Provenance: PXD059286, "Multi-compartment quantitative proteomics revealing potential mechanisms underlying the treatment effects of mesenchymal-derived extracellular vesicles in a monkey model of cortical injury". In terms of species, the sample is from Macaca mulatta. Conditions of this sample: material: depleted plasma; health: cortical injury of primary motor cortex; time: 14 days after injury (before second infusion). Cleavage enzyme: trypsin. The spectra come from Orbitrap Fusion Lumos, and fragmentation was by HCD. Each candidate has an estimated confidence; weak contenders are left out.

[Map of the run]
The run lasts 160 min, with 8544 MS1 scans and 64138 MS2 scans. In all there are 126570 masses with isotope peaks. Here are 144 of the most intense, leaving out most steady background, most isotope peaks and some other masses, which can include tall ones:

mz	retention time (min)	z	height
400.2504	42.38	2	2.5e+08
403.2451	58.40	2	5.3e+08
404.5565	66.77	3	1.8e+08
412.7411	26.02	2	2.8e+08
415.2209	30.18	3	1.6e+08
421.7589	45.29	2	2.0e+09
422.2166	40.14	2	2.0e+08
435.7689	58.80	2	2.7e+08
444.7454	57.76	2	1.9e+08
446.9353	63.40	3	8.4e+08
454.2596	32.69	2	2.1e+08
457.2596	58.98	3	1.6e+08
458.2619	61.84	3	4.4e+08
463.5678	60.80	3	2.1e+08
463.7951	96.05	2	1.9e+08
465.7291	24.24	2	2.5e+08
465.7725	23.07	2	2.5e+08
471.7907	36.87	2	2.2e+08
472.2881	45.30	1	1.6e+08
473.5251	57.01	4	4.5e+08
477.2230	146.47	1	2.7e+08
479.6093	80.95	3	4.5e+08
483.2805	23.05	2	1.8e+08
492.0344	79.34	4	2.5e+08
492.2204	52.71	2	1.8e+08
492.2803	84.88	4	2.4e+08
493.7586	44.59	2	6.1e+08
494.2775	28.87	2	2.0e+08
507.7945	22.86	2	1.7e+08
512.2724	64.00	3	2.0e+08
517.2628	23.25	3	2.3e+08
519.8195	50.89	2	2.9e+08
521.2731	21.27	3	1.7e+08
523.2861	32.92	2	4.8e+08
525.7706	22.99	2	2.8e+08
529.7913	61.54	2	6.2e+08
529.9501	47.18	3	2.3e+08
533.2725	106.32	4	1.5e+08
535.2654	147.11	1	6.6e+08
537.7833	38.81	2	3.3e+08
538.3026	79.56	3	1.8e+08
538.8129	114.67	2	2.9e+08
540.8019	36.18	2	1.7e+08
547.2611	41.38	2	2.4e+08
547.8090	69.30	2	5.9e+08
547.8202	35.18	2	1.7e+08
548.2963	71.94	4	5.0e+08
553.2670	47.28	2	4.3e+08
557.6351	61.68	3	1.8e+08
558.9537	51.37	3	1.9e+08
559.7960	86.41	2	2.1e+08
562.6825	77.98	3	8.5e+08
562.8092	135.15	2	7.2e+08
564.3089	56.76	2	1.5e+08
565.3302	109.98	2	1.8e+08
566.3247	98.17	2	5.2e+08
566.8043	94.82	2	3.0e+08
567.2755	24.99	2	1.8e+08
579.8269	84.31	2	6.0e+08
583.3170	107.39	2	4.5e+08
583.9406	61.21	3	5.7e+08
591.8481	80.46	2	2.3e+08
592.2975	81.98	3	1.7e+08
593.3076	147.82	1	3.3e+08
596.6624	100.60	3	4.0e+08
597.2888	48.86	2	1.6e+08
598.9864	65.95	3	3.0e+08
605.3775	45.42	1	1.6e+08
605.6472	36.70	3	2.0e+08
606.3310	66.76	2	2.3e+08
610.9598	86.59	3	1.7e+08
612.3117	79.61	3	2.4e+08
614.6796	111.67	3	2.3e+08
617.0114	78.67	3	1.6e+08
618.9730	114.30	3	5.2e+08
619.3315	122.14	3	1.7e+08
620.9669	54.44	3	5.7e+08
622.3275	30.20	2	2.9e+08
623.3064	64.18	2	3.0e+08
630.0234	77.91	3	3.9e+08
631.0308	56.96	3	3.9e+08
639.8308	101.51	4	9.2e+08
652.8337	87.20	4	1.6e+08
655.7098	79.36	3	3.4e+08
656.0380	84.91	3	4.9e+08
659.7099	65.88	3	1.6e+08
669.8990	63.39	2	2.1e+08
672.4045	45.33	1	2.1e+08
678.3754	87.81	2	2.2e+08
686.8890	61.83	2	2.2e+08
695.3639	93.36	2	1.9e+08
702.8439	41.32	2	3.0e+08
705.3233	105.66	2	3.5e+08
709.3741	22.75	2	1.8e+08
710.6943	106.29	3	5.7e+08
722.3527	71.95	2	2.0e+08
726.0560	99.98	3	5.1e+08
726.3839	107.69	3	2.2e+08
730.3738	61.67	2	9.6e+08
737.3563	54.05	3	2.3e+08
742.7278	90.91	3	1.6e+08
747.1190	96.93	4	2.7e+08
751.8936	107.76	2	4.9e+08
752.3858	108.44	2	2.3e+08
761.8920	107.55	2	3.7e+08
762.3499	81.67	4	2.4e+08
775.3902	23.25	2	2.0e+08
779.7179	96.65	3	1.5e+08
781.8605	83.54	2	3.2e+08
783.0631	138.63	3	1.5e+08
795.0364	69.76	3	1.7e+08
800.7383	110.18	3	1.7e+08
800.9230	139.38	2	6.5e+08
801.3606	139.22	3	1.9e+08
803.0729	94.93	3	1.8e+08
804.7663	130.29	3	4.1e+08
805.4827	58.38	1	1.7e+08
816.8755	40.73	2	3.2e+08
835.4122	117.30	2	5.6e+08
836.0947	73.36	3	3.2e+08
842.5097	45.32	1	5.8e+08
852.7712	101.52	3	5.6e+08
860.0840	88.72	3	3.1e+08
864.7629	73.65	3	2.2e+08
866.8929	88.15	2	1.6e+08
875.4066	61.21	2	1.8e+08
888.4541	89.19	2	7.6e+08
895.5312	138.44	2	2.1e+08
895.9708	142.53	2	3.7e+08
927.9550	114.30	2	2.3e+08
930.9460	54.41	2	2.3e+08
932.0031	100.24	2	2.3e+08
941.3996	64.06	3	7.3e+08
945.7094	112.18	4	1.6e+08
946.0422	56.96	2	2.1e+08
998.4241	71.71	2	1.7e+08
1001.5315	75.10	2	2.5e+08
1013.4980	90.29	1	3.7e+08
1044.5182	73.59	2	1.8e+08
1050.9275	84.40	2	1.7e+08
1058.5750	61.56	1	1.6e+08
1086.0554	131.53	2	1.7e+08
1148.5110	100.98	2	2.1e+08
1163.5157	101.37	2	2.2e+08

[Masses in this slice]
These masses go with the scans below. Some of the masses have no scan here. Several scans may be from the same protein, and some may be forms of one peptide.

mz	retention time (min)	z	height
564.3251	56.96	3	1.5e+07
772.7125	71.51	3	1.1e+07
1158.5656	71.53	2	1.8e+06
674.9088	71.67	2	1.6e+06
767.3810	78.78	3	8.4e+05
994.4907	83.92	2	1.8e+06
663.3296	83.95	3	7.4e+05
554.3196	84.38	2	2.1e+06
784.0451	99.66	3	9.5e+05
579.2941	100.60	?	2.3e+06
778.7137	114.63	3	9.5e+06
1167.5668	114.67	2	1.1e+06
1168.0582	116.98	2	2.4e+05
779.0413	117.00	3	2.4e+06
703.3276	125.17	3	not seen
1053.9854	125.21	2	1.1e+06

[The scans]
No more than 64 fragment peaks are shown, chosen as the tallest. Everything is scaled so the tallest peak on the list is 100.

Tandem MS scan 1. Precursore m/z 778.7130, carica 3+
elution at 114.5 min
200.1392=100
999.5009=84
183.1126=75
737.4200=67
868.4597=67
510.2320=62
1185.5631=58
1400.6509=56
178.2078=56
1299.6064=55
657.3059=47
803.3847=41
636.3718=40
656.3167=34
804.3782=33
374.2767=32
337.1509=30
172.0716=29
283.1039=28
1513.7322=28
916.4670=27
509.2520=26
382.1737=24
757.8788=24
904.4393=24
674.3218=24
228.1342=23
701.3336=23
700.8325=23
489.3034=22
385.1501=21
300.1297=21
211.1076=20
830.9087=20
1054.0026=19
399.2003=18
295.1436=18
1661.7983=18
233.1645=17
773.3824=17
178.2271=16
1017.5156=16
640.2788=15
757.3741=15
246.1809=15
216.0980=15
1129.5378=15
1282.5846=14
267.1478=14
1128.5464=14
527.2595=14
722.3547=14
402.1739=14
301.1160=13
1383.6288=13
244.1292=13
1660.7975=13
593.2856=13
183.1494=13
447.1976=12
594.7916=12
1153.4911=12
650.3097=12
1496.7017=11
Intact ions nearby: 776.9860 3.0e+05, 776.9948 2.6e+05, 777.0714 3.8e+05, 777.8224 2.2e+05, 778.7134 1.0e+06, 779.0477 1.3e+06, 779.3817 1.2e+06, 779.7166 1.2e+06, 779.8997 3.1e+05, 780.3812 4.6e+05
Peptide candidates:
#1 QVGNQFFLTNGEMMTFDKVK, confident, 99%
Protein: a variant or close relative of Mannose-binding protein C (MBL2, A0A1D5R122)
Annotated peaks:
m/z 172.0716: int. GN
m/z 200.1392: a2+
m/z 211.1076: b2-NH3+
m/z 216.0980: int. TN
m/z 228.1342: b2+
m/z 244.1292: int. DK
m/z 246.1809: y2+
m/z 267.1478: b3-H2O+
m/z 283.1039: int. NGE-H2O
m/z 295.1436: int. FF
m/z 300.1297: int. GNQ
m/z 301.1160: int. NGE
m/z 374.2767: y3+
m/z 382.1737: b4-NH3+
m/z 399.2003: b4+
m/z 447.1976: int. GNQF
m/z 489.3034: y4+
m/z 509.2520: b5-H2O+
m/z 510.2320: b5-NH3+
m/z 527.2595: b5+
m/z 593.2856: y10++
m/z 636.3718: y5+
m/z 650.3097: y11++
m/z 656.3167: b6-H2O+
m/z 657.3059: b6-NH3+
m/z 674.3218: b6+
m/z 700.8325: y12++
m/z 701.3336: y12++ iso1
m/z 737.4200: y6+
m/z 757.3741: y13++
m/z 757.8788: y13++ iso1
m/z 803.3847: b7-H2O+
m/z 830.9087: y14++
m/z 868.4597: y7+
m/z 904.4393: y15++
m/z 916.4670: b8-H2O+
m/z 999.5009: y8+
m/z 1017.5156: b9-H2O+
m/z 1054.0026: y18++
m/z 1128.5464: y9+
m/z 1185.5631: y10+
m/z 1282.5846: y11-NH3+
m/z 1299.6064: y11+
m/z 1383.6288: y12-NH3+
m/z 1400.6509: y12+
m/z 1496.7017: y13-NH3+
m/z 1513.7322: y13+
m/z 1660.7975: y14+
m/z 1661.7983: y14+ iso1

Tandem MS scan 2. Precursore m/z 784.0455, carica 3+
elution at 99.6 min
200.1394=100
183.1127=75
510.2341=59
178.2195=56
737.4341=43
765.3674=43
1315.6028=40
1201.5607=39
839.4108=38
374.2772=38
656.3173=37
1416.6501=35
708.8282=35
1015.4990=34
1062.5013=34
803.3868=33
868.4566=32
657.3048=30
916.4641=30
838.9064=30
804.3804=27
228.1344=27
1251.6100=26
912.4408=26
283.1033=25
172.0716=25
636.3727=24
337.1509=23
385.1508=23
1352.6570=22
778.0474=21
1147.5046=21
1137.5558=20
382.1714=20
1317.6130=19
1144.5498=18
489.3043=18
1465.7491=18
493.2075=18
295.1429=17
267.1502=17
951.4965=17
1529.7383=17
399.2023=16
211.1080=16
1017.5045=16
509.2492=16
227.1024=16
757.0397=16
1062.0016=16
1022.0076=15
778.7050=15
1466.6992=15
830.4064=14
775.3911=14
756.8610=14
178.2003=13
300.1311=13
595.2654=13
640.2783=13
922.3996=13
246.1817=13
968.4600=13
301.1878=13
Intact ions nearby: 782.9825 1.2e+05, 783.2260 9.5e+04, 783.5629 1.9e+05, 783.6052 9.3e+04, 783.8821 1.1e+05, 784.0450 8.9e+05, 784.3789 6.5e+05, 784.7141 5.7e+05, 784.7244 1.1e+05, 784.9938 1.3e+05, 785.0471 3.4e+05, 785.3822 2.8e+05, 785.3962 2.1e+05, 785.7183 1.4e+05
Relative to scan 1, the neutral mass is about 16.00 Da heavier. Shared peaks include scan 1's b2+, b4+, y2+, y3+, y4+, y5+ and y7+. Moved by the same mass: that scan's y8+ to 1015.4990, y9+ to 1144.5498, y10+ to 1201.5607, y11+ to 1315.6028, y12+ to 1416.6501.
Peptide candidates:
#1 QVGNQFFLTNGEM(ox)MTFDKVK, fairly confident, 90%
#2 QVGNQFFLTNGEMM(ox)TFDKVK, doubtful, 10%
Protein: a variant or close relative of Mannose-binding protein C (MBL2, A0A1D5R122)
Annotated peaks (top candidate):
m/z 172.0716: int. GN
m/z 200.1394: a2+
m/z 211.1080: b2-NH3+
m/z 228.1344: b2+
m/z 246.1817: y2+
m/z 267.1502: int. FF-CO
m/z 295.1429: int. FF
m/z 300.1311: int. GNQ
m/z 374.2772: y3+
m/z 382.1714: b4-NH3+
m/z 399.2023: b4+
m/z 489.3043: y4+
m/z 509.2492: b5-H2O+
m/z 510.2341: b5-NH3+
m/z 636.3727: y5+
m/z 656.3173: b6-H2O+
m/z 657.3048: b6-NH3+
m/z 708.8282: y12++
m/z 756.8610: y13-NH3++
m/z 765.3674: y13++
m/z 778.0474: parent-H2O+++
m/z 803.3868: b7-H2O+
m/z 838.9064: y14++
m/z 839.4108: y14++ iso1
m/z 868.4566: y7+
m/z 912.4408: y15++
m/z 916.4641: b8-H2O+
m/z 951.4965: y8-CH4SO+
m/z 1015.4990: y8+
m/z 1062.0016: y18++
m/z 1062.5013: y18++ iso1
m/z 1137.5558: y10-CH4SO+
m/z 1144.5498: y9+
m/z 1201.5607: y10+
m/z 1251.6100: y11-CH4SO+
m/z 1315.6028: y11+
m/z 1317.6130: b12-H2O+
m/z 1352.6570: y12-CH4SO+
m/z 1416.6501: y12+
m/z 1529.7383: y13+

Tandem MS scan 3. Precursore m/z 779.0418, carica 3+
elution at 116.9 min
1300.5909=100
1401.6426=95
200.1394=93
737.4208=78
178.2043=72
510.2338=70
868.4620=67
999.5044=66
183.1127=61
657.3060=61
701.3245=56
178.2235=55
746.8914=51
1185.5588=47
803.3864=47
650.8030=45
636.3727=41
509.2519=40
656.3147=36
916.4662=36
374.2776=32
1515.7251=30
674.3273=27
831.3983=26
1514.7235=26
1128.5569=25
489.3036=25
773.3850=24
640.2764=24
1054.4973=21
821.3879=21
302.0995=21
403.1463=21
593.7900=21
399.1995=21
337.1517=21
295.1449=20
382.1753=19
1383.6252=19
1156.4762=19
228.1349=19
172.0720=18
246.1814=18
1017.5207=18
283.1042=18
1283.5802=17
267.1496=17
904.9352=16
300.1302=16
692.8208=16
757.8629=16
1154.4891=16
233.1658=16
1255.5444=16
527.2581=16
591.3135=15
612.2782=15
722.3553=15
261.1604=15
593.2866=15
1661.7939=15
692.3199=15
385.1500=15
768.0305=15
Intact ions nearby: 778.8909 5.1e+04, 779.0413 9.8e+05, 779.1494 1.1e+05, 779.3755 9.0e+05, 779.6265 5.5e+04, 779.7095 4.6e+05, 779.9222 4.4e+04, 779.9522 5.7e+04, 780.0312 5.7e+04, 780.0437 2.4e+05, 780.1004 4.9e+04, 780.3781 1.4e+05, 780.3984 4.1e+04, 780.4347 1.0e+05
Compared with scan 1, this peptide measures about 0.99 Da heavier. The peaks in common include that scan's y3+, y4+, y5+, y6+, y7+, y8+, y10+ and y10++. Shifted by that mass, divided by the ion's charge: that scan's y11+ to 1300.5909, y11++ to 650.8030, y12+ to 1401.6426, y12++ to 701.3245, y13+ to 1514.7235.
Peptide candidates:
#1 QVGNQFFLTN(deam)GEMMTFDKVK, confident, 99%
Protein: a variant or close relative of Mannose-binding protein C (MBL2, A0A1D5R122)
Annotated peaks:
m/z 172.0720: int. GN
m/z 200.1394: a2+
m/z 228.1349: b2+
m/z 233.1658: int. FL-CO
m/z 246.1814: y2+
m/z 261.1604: int. FL
m/z 267.1496: int. FF-CO
m/z 295.1449: int. FF
m/z 300.1302: int. GNQ
m/z 302.0995: int. N(deam)GE
m/z 374.2776: y3+
m/z 382.1753: b4-NH3+
m/z 399.1995: b4+
m/z 403.1463: int. TN(deam)GE
m/z 489.3036: y4+
m/z 509.2519: b5-H2O+
m/z 510.2338: b5-NH3+
m/z 527.2581: b5+
m/z 593.2866: y10++
m/z 593.7900: y10++ iso1
m/z 636.3727: y5+
m/z 650.8030: y11++
m/z 656.3147: b6-H2O+
m/z 657.3060: b6-NH3+
m/z 674.3273: b6+
m/z 692.3199: y12-H2O++
m/z 692.8208: y12-H2O++ iso1
m/z 701.3245: y12++
m/z 737.4208: y6+
m/z 757.8629: y13++
m/z 803.3864: b7-H2O+
m/z 821.3879: b7+
m/z 831.3983: y14++
m/z 868.4620: y7+
m/z 904.9352: y15++
m/z 916.4662: b8-H2O+
m/z 999.5044: y8+
m/z 1017.5207: b9-H2O+
m/z 1054.4973: y18++
m/z 1185.5588: y10+
m/z 1300.5909: y11+
m/z 1383.6252: y12-H2O+
m/z 1401.6426: y12+
m/z 1514.7235: y13+
m/z 1515.7251: y13+ iso1
m/z 1661.7939: y14+

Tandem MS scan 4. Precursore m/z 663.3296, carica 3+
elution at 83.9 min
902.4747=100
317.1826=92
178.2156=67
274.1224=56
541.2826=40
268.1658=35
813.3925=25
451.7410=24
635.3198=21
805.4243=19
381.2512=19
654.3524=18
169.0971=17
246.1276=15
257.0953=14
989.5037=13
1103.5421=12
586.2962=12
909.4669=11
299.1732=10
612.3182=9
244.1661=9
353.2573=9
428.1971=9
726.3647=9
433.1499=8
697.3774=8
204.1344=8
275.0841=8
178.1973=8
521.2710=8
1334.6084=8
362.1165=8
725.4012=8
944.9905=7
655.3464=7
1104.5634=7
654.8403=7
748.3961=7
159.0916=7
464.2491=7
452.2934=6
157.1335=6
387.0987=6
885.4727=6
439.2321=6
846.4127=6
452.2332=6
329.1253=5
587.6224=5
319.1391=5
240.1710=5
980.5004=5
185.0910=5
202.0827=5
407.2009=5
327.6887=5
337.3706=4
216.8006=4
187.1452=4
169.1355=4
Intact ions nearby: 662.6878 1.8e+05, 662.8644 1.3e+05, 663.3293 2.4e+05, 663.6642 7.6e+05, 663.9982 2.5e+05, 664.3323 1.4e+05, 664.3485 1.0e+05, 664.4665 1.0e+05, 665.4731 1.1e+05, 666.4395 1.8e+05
Peptide candidates:
#1 IC(cam)PAVIAC(cam)NSPGINGFP(ox)GK, fairly confident, 90%
Protein: Mannose-binding protein C (MBL2, A0A1D5R122)
Annotated peaks:
m/z 159.0916: y3++
m/z 169.0971: int. PA
m/z 185.0910: int. SP
m/z 202.0827: int. NS
m/z 204.1344: y2+
m/z 246.1276: a2+
m/z 268.1658: int. PAV
m/z 274.1224: b2+
m/z 299.1732: y3-H2O+
m/z 317.1826: y3+
m/z 319.1391: int. NGF
m/z 329.1253: int. C(cam)PA
m/z 381.2512: int. PAVI
m/z 428.1971: int. C(cam)PAV
m/z 433.1499: int. AC(cam)NS
m/z 439.2321: int. PGING
m/z 451.7410: y9++
m/z 464.2491: y4+
m/z 521.2710: y5+
m/z 541.2826: b5+
m/z 586.2962: int. PGINGF
m/z 612.3182: int. PAVIAC(cam)
m/z 635.3198: y6+
m/z 725.4012: b7+
m/z 748.3961: y7+
m/z 805.4243: y8+
m/z 902.4747: y9+
m/z 989.5037: y10+
m/z 1103.5421: y11+
m/z 1334.6084: y13+

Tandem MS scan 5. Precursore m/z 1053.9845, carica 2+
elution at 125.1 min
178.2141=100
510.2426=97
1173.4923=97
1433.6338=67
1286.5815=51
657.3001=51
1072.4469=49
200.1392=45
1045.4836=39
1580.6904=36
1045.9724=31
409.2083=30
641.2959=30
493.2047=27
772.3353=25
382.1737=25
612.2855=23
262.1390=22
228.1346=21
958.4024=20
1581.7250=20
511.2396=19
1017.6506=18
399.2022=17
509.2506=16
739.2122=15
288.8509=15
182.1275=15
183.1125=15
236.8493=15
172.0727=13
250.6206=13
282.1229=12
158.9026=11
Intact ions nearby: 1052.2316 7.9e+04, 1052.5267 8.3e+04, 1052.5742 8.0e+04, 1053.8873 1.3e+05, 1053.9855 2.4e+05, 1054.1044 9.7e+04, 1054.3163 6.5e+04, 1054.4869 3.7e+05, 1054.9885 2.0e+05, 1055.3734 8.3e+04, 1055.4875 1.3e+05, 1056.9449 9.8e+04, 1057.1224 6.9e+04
Relative to scan 1, this peptide measures about 227.16 Da lighter. The peaks in common include scan 1's b2+ and b4+. Shifted by that mass: scan 1's y4+ to 262.1390 (y2+ here), y5+ to 409.2083 (y3+ here), y7+ to 641.2959 (y5+ here), y8+ to 772.3353 (y6+ here), y10+ to 958.4024 (y8+ here).
Peptide candidates:
#1 QVGNQFFLTNGEMMTFDK, confident, 99%
Protein: a variant or close relative of Mannose-binding protein C (MBL2, A0A1D5R122)
Annotated peaks:
m/z 172.0727: int. GN
m/z 200.1392: a2+
m/z 228.1346: b2+
m/z 262.1390: y2+
m/z 382.1737: b4-NH3+
m/z 399.2022: b4+
m/z 409.2083: y3+
m/z 509.2506: b5-H2O+
m/z 641.2959: y5+
m/z 657.3001: b6-NH3+
m/z 772.3353: y6+
m/z 958.4024: y8+
m/z 1045.4836: parent-NH3++
m/z 1072.4469: y9+
m/z 1173.4923: y10+
m/z 1286.5815: y11+
m/z 1433.6338: y12+
m/z 1580.6904: y13+

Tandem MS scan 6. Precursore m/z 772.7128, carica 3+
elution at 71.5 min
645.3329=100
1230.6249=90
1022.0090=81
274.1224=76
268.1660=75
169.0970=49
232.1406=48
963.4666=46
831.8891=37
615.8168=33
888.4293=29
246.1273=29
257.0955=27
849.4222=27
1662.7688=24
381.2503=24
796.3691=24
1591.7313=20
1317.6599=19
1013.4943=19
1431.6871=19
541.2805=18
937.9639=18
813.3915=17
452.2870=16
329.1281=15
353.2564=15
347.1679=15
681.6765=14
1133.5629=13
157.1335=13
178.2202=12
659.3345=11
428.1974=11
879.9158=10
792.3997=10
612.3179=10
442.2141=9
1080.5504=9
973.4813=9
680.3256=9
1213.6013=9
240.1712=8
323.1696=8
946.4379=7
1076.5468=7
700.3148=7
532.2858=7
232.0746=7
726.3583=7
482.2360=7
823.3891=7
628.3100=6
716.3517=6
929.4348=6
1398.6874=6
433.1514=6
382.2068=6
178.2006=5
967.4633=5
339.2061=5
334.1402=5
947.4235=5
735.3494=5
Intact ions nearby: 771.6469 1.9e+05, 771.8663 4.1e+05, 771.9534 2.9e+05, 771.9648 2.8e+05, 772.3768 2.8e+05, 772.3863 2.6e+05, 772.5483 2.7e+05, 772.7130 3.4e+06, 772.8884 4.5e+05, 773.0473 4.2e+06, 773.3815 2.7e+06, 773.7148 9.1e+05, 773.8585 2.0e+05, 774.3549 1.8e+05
Against scan 4, the neutral mass is about 328.15 Da heavier. Recurring here: that scan's b2+ and b5+. Moved by the same mass, divided by the ion's charge: scan 4's y2+ to 532.2858 (y5+ here), y3+ to 645.3329 (y6+ here), y3++ to 323.1696 (y6++ here), y4+ to 792.3997 (y7+ here), y5+ to 849.4222 (y8+ here).
Peptide candidates:
#1 IC(cam)PAVIAC(cam)NSPGINGFP(ox)GKDGR, fairly confident, 90%
Protein: Mannose-binding protein C (MBL2, A0A1D5R122)
Annotated peaks:
m/z 169.0970: int. PA
m/z 232.0746: int. AC(cam)
m/z 232.1406: y2+
m/z 246.1273: a2+
m/z 268.1660: int. PAV
m/z 274.1224: b2+
m/z 323.1696: y6++
m/z 329.1281: int. C(cam)PA
m/z 347.1679: y3+
m/z 381.2503: int. PAVI
m/z 382.2068: int. PGIN
m/z 428.1974: int. C(cam)PAV
m/z 433.1514: int. AC(cam)NS
m/z 442.2141: b4+
m/z 452.2870: int. PAVIA
m/z 482.2360: y9++
m/z 532.2858: y5+
m/z 541.2805: b5+
m/z 612.3179: int. PAVIAC(cam)
m/z 615.8168: y12++
m/z 628.3100: y6-NH3+
m/z 645.3329: y6+
m/z 659.3345: y13++
m/z 681.6765: y20+++
m/z 716.3517: y14++
m/z 792.3997: y7+
m/z 796.3691: y15++
m/z 831.8891: y16++
m/z 849.4222: y8+
m/z 879.9158: y17-NH3++
m/z 888.4293: y17++
m/z 937.9639: y18++
m/z 946.4379: y9-NH3+
m/z 963.4666: y9+
m/z 973.4813: y19++
m/z 1013.4943: y20-NH3++
m/z 1022.0090: y20++
m/z 1076.5468: y10+
m/z 1133.5629: y11+
m/z 1213.6013: y12-NH3+
m/z 1230.6249: y12+
m/z 1317.6599: y13+
m/z 1431.6871: y14+
m/z 1591.7313: y15+
m/z 1662.7688: y16+

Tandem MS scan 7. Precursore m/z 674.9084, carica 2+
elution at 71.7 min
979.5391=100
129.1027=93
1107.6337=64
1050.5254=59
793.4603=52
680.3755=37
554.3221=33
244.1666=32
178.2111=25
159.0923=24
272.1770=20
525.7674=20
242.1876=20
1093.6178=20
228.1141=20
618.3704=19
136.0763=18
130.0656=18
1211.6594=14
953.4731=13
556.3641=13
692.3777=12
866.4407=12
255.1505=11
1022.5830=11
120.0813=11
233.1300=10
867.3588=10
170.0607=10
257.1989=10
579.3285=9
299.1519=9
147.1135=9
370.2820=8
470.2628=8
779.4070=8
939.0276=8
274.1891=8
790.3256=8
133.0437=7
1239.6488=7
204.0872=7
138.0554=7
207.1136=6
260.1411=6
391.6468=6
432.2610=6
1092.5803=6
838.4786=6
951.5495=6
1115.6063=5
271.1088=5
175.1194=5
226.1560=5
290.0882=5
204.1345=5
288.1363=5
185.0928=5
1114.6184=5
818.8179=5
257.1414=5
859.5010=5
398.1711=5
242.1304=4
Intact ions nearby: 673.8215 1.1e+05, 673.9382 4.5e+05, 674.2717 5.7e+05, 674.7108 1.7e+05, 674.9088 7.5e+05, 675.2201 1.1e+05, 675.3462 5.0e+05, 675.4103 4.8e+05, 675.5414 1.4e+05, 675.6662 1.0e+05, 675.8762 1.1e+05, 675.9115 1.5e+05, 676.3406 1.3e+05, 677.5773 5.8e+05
Peptide candidates:
#1 IKKWLTFSLGR, confident, 99%
Protein: Mannose-binding protein C (MBL2, A0A1D5R122)
Annotated peaks:
m/z 120.0813: Imm-F
m/z 159.0923: Imm-W
m/z 175.1194: y1+
m/z 242.1876: b2+
m/z 370.2820: b3+
m/z 432.2610: y4+
m/z 554.3221: y9++
m/z 556.3641: b4+
m/z 579.3285: y5+
m/z 618.3704: y10++
m/z 680.3755: y6+
m/z 793.4603: y7+
m/z 979.5391: y8+
m/z 1107.6337: y9+
Probably mixed in: WLPSSSPVTGYR/2 at m/z 675.35, with y6+ 692.3777, y7+ 779.4070, y8+ 866.4407, y9+ 953.4731, y10+ 1050.5254

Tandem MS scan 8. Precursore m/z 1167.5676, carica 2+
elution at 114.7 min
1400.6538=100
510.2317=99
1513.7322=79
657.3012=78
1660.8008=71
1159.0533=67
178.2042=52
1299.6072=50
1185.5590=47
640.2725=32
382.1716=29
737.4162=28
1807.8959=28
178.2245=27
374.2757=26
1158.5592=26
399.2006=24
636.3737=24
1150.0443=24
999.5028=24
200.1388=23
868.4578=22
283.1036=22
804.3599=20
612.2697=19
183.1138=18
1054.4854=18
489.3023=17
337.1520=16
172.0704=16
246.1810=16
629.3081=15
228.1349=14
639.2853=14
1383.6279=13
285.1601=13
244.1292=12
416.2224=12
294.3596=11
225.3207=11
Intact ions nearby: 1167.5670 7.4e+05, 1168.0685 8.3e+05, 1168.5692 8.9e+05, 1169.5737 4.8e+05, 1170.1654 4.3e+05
Same neutral mass as scan 1, at another charge and at about the same time. The peaks in common include scan 1's y6+, y7+, y8+, y10+, y11+, y12+, y13+ and y14+.
Peptide candidates:
#1 QVGNQFFLTNGEMMTFDKVK, confident, 99%
Protein: a variant or close relative of Mannose-binding protein C (MBL2, A0A1D5R122)
Annotated peaks:
m/z 172.0704: int. GN
m/z 200.1388: a2+
m/z 228.1349: b2+
m/z 244.1292: int. DK
m/z 246.1810: y2+
m/z 285.1601: b3+
m/z 374.2757: y3+
m/z 382.1716: b4-NH3+
m/z 399.2006: b4+
m/z 489.3023: y4+
m/z 510.2317: b5-NH3+
m/z 636.3737: y5+
m/z 657.3012: b6-NH3+
m/z 737.4162: y6+
m/z 804.3599: b7-NH3+
m/z 868.4578: y7+
m/z 999.5028: y8+
m/z 1158.5592: parent-H2O++
m/z 1159.0533: parent-NH3++
m/z 1185.5590: y10+
m/z 1299.6072: y11+
m/z 1383.6279: y12-NH3+
m/z 1400.6538: y12+
m/z 1513.7322: y13+
m/z 1660.8008: y14+
m/z 1807.8959: y15+

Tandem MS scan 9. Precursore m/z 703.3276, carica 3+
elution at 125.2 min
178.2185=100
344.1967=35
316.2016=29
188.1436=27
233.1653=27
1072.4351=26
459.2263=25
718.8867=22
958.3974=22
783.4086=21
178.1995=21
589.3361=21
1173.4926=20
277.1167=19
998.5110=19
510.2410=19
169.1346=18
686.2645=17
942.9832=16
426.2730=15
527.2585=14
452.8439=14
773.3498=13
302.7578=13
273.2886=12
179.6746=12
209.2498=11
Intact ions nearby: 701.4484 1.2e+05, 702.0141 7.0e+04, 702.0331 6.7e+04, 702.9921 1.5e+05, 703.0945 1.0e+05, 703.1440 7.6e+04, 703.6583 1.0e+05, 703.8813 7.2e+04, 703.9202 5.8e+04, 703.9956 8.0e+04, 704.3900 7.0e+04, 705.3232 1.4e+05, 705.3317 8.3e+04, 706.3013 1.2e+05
Peptide candidates:
#1 QVGNQFFLTNGEMMTFDK picked at isotope +1, tentative, 60%
Protein: a variant or close relative of Mannose-binding protein C (MBL2, A0A1D5R122), if the peptide is right
Annotated peaks:
m/z 527.2585: b5+
m/z 958.3974: y8+
m/z 1072.4351: y9+
m/z 1173.4926: y10+

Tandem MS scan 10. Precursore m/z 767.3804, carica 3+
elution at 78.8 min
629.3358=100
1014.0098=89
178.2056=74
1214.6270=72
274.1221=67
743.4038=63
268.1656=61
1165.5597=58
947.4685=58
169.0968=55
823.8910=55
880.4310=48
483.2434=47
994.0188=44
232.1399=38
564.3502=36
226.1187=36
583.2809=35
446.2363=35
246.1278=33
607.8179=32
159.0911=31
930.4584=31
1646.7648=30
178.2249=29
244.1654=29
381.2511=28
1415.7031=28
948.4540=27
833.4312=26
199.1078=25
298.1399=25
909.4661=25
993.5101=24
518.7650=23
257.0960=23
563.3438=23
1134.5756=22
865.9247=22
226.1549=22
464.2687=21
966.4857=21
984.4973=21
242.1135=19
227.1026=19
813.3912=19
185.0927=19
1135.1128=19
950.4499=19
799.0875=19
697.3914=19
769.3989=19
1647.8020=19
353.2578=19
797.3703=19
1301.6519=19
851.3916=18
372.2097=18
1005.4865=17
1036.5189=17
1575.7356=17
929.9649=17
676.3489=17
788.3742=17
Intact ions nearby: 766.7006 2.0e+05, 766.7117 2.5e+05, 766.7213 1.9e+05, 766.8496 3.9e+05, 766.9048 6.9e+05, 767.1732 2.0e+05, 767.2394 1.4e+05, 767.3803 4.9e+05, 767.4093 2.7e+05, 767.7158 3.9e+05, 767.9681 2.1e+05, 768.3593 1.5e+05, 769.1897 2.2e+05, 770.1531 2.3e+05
Relative to scan 6, the neutral mass is about 16.00 Da lighter. Recurring here: that scan's b2+ and y2+. Shifted by that mass, divided by the ion's charge: that scan's y6+ to 629.3358, y8+ to 833.4312, y9+ to 947.4685, y12+ to 1214.6270, y12++ to 607.8179.
Peptide candidates:
#1 IC(cam)PAVIAC(cam)NSPGINGFPGKDGR, confident, 99%
Protein: Mannose-binding protein C (MBL2, A0A1D5R122)
Annotated peaks:
m/z 169.0968: int. PA
m/z 185.0927: int. SP
m/z 232.1399: y2+
m/z 242.1135: int. SPG
m/z 246.1278: a2+
m/z 268.1656: int. PAV
m/z 274.1221: b2+
m/z 381.2511: int. PAVI
m/z 607.8179: y12++
m/z 629.3358: y6+
m/z 788.3742: y15++
m/z 823.8910: y16++
m/z 833.4312: y8+
m/z 880.4310: y17++
m/z 929.9649: y18++
m/z 930.4584: y18++ iso1
m/z 947.4685: y9+
m/z 1014.0098: y20++
m/z 1165.5597: b11-H2O+
m/z 1214.6270: y12+
m/z 1301.6519: y13+
m/z 1415.7031: y14+
m/z 1575.7356: y15+
m/z 1646.7648: y16+

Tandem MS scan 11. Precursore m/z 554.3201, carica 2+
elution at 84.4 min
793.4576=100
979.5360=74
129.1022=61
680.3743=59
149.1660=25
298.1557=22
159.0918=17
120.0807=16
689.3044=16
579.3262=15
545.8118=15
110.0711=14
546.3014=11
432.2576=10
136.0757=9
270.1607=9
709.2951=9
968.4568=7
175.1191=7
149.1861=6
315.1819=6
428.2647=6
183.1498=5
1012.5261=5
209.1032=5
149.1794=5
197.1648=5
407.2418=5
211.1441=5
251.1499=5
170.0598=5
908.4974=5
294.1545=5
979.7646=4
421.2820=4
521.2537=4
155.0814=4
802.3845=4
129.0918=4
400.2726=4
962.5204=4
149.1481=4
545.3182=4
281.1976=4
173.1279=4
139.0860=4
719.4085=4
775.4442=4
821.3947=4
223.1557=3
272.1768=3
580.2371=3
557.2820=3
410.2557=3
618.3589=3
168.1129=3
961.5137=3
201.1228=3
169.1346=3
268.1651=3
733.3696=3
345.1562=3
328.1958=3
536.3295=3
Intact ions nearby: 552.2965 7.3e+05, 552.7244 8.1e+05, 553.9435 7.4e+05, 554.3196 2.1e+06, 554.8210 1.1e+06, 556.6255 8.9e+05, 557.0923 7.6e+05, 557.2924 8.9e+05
Relative to scan 7, the neutral mass is about 241.18 Da lighter. The peaks in common include that scan's y1+, y4+, y5+, y6+, y7+ and y8+. Shifted by that mass: that scan's b4+ to 315.1819 (b2+ here).
Peptide candidates:
#1 KWLTFSLGR, confident, 99%
Protein: Mannose-binding protein C (MBL2, A0A1D5R122)
Annotated peaks:
m/z 120.0807: Imm-F
m/z 159.0918: Imm-W
m/z 173.1279: int. SL-CO
m/z 175.1191: y1+
m/z 201.1228: int. SL
m/z 298.1557: b2-NH3+
m/z 315.1819: b2+
m/z 328.1958: y3-NH3+
m/z 400.2726: a3+
m/z 410.2557: b3-H2O+
m/z 428.2647: b3+
m/z 432.2576: y4+
m/z 545.3182: parent-H2O++
m/z 545.8118: parent-NH3++
m/z 579.3262: y5+
m/z 680.3743: y6+
m/z 775.4442: y7-H2O+
m/z 793.4576: y7+
m/z 979.5360: y8+

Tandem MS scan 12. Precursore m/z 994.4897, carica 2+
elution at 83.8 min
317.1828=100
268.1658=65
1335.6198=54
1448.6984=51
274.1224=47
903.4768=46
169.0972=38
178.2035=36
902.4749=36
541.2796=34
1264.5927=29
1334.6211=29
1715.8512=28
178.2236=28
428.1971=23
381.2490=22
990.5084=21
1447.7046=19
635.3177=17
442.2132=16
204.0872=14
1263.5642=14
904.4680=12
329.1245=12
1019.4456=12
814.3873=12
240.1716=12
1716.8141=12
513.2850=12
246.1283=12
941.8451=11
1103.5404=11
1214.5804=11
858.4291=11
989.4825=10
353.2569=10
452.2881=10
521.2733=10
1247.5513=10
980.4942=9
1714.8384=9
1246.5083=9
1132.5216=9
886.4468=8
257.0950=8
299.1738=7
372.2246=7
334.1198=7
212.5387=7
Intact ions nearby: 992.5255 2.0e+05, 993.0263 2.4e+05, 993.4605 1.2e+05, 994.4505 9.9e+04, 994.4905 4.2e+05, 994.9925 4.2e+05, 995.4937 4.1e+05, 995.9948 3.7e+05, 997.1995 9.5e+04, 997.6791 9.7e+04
The same neutral mass as scan 4, at another charge and at about the same time. Shared peaks include that scan's b2+, b5+, y3+, y5+, y6+, y9+, y11+ and y13+.
Peptide candidates:
#1 IC(cam)PAVIAC(cam)NSPGINGFP(ox)GK, leaning, 75%
Protein: Mannose-binding protein C (MBL2, A0A1D5R122), if the peptide is right
Annotated peaks:
m/z 246.1283: a2+
m/z 268.1658: int. PAV
m/z 274.1224: b2+
m/z 299.1738: y3-H2O+
m/z 317.1828: y3+
m/z 381.2490: int. PAVI
m/z 428.1971: int. C(cam)PAV
m/z 442.2132: b4+
m/z 452.2881: int. PAVIA
m/z 513.2850: a5+
m/z 521.2733: y5+
m/z 541.2796: b5+
m/z 635.3177: y6+
m/z 902.4749: y9+
m/z 1103.5404: y11+
m/z 1334.6211: y13+
m/z 1447.7046: y14+

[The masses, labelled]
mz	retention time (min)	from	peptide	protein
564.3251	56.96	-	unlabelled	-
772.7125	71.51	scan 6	IC(cam)PAVIAC(cam)NSPGINGFP(ox)GKDGR	MBL2
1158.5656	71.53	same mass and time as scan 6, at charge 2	IC(cam)PAVIAC(cam)NSPGINGFP(ox)GKDGR	MBL2
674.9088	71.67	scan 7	IKKWLTFSLGR	MBL2
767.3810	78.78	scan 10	IC(cam)PAVIAC(cam)NSPGINGFPGKDGR	MBL2
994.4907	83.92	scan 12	IC(cam)PAVIAC(cam)NSPGINGFP(ox)GK (uncertain)	MBL2, if the peptide is right
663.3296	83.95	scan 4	IC(cam)PAVIAC(cam)NSPGINGFP(ox)GK	MBL2
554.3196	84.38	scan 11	KWLTFSLGR	MBL2
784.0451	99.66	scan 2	QVGNQFFLTNGEM(ox)MTFDKVK (site uncertain)	a variant or close relative of MBL2
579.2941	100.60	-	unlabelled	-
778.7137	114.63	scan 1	QVGNQFFLTNGEMMTFDKVK	a variant or close relative of MBL2
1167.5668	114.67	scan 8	QVGNQFFLTNGEMMTFDKVK	a variant or close relative of MBL2
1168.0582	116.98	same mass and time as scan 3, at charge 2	QVGNQFFLTN(deam)GEMMTFDKVK	a variant or close relative of MBL2
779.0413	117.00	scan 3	QVGNQFFLTN(deam)GEMMTFDKVK	a variant or close relative of MBL2
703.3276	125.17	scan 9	QVGNQFFLTNGEMMTFDK picked at isotope +1 (uncertain)	a variant or close relative of MBL2, if the peptide is right
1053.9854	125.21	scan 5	QVGNQFFLTNGEMMTFDK	a variant or close relative of MBL2

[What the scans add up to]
- Scans 1, 2, 3, 4, 5, 6, 7, 8, 10 and 11: 6 peptides of Mannose-binding protein C (MBL2, A0A1D5R122) or of its close relatives. Scans 9 and 12 may belong here too.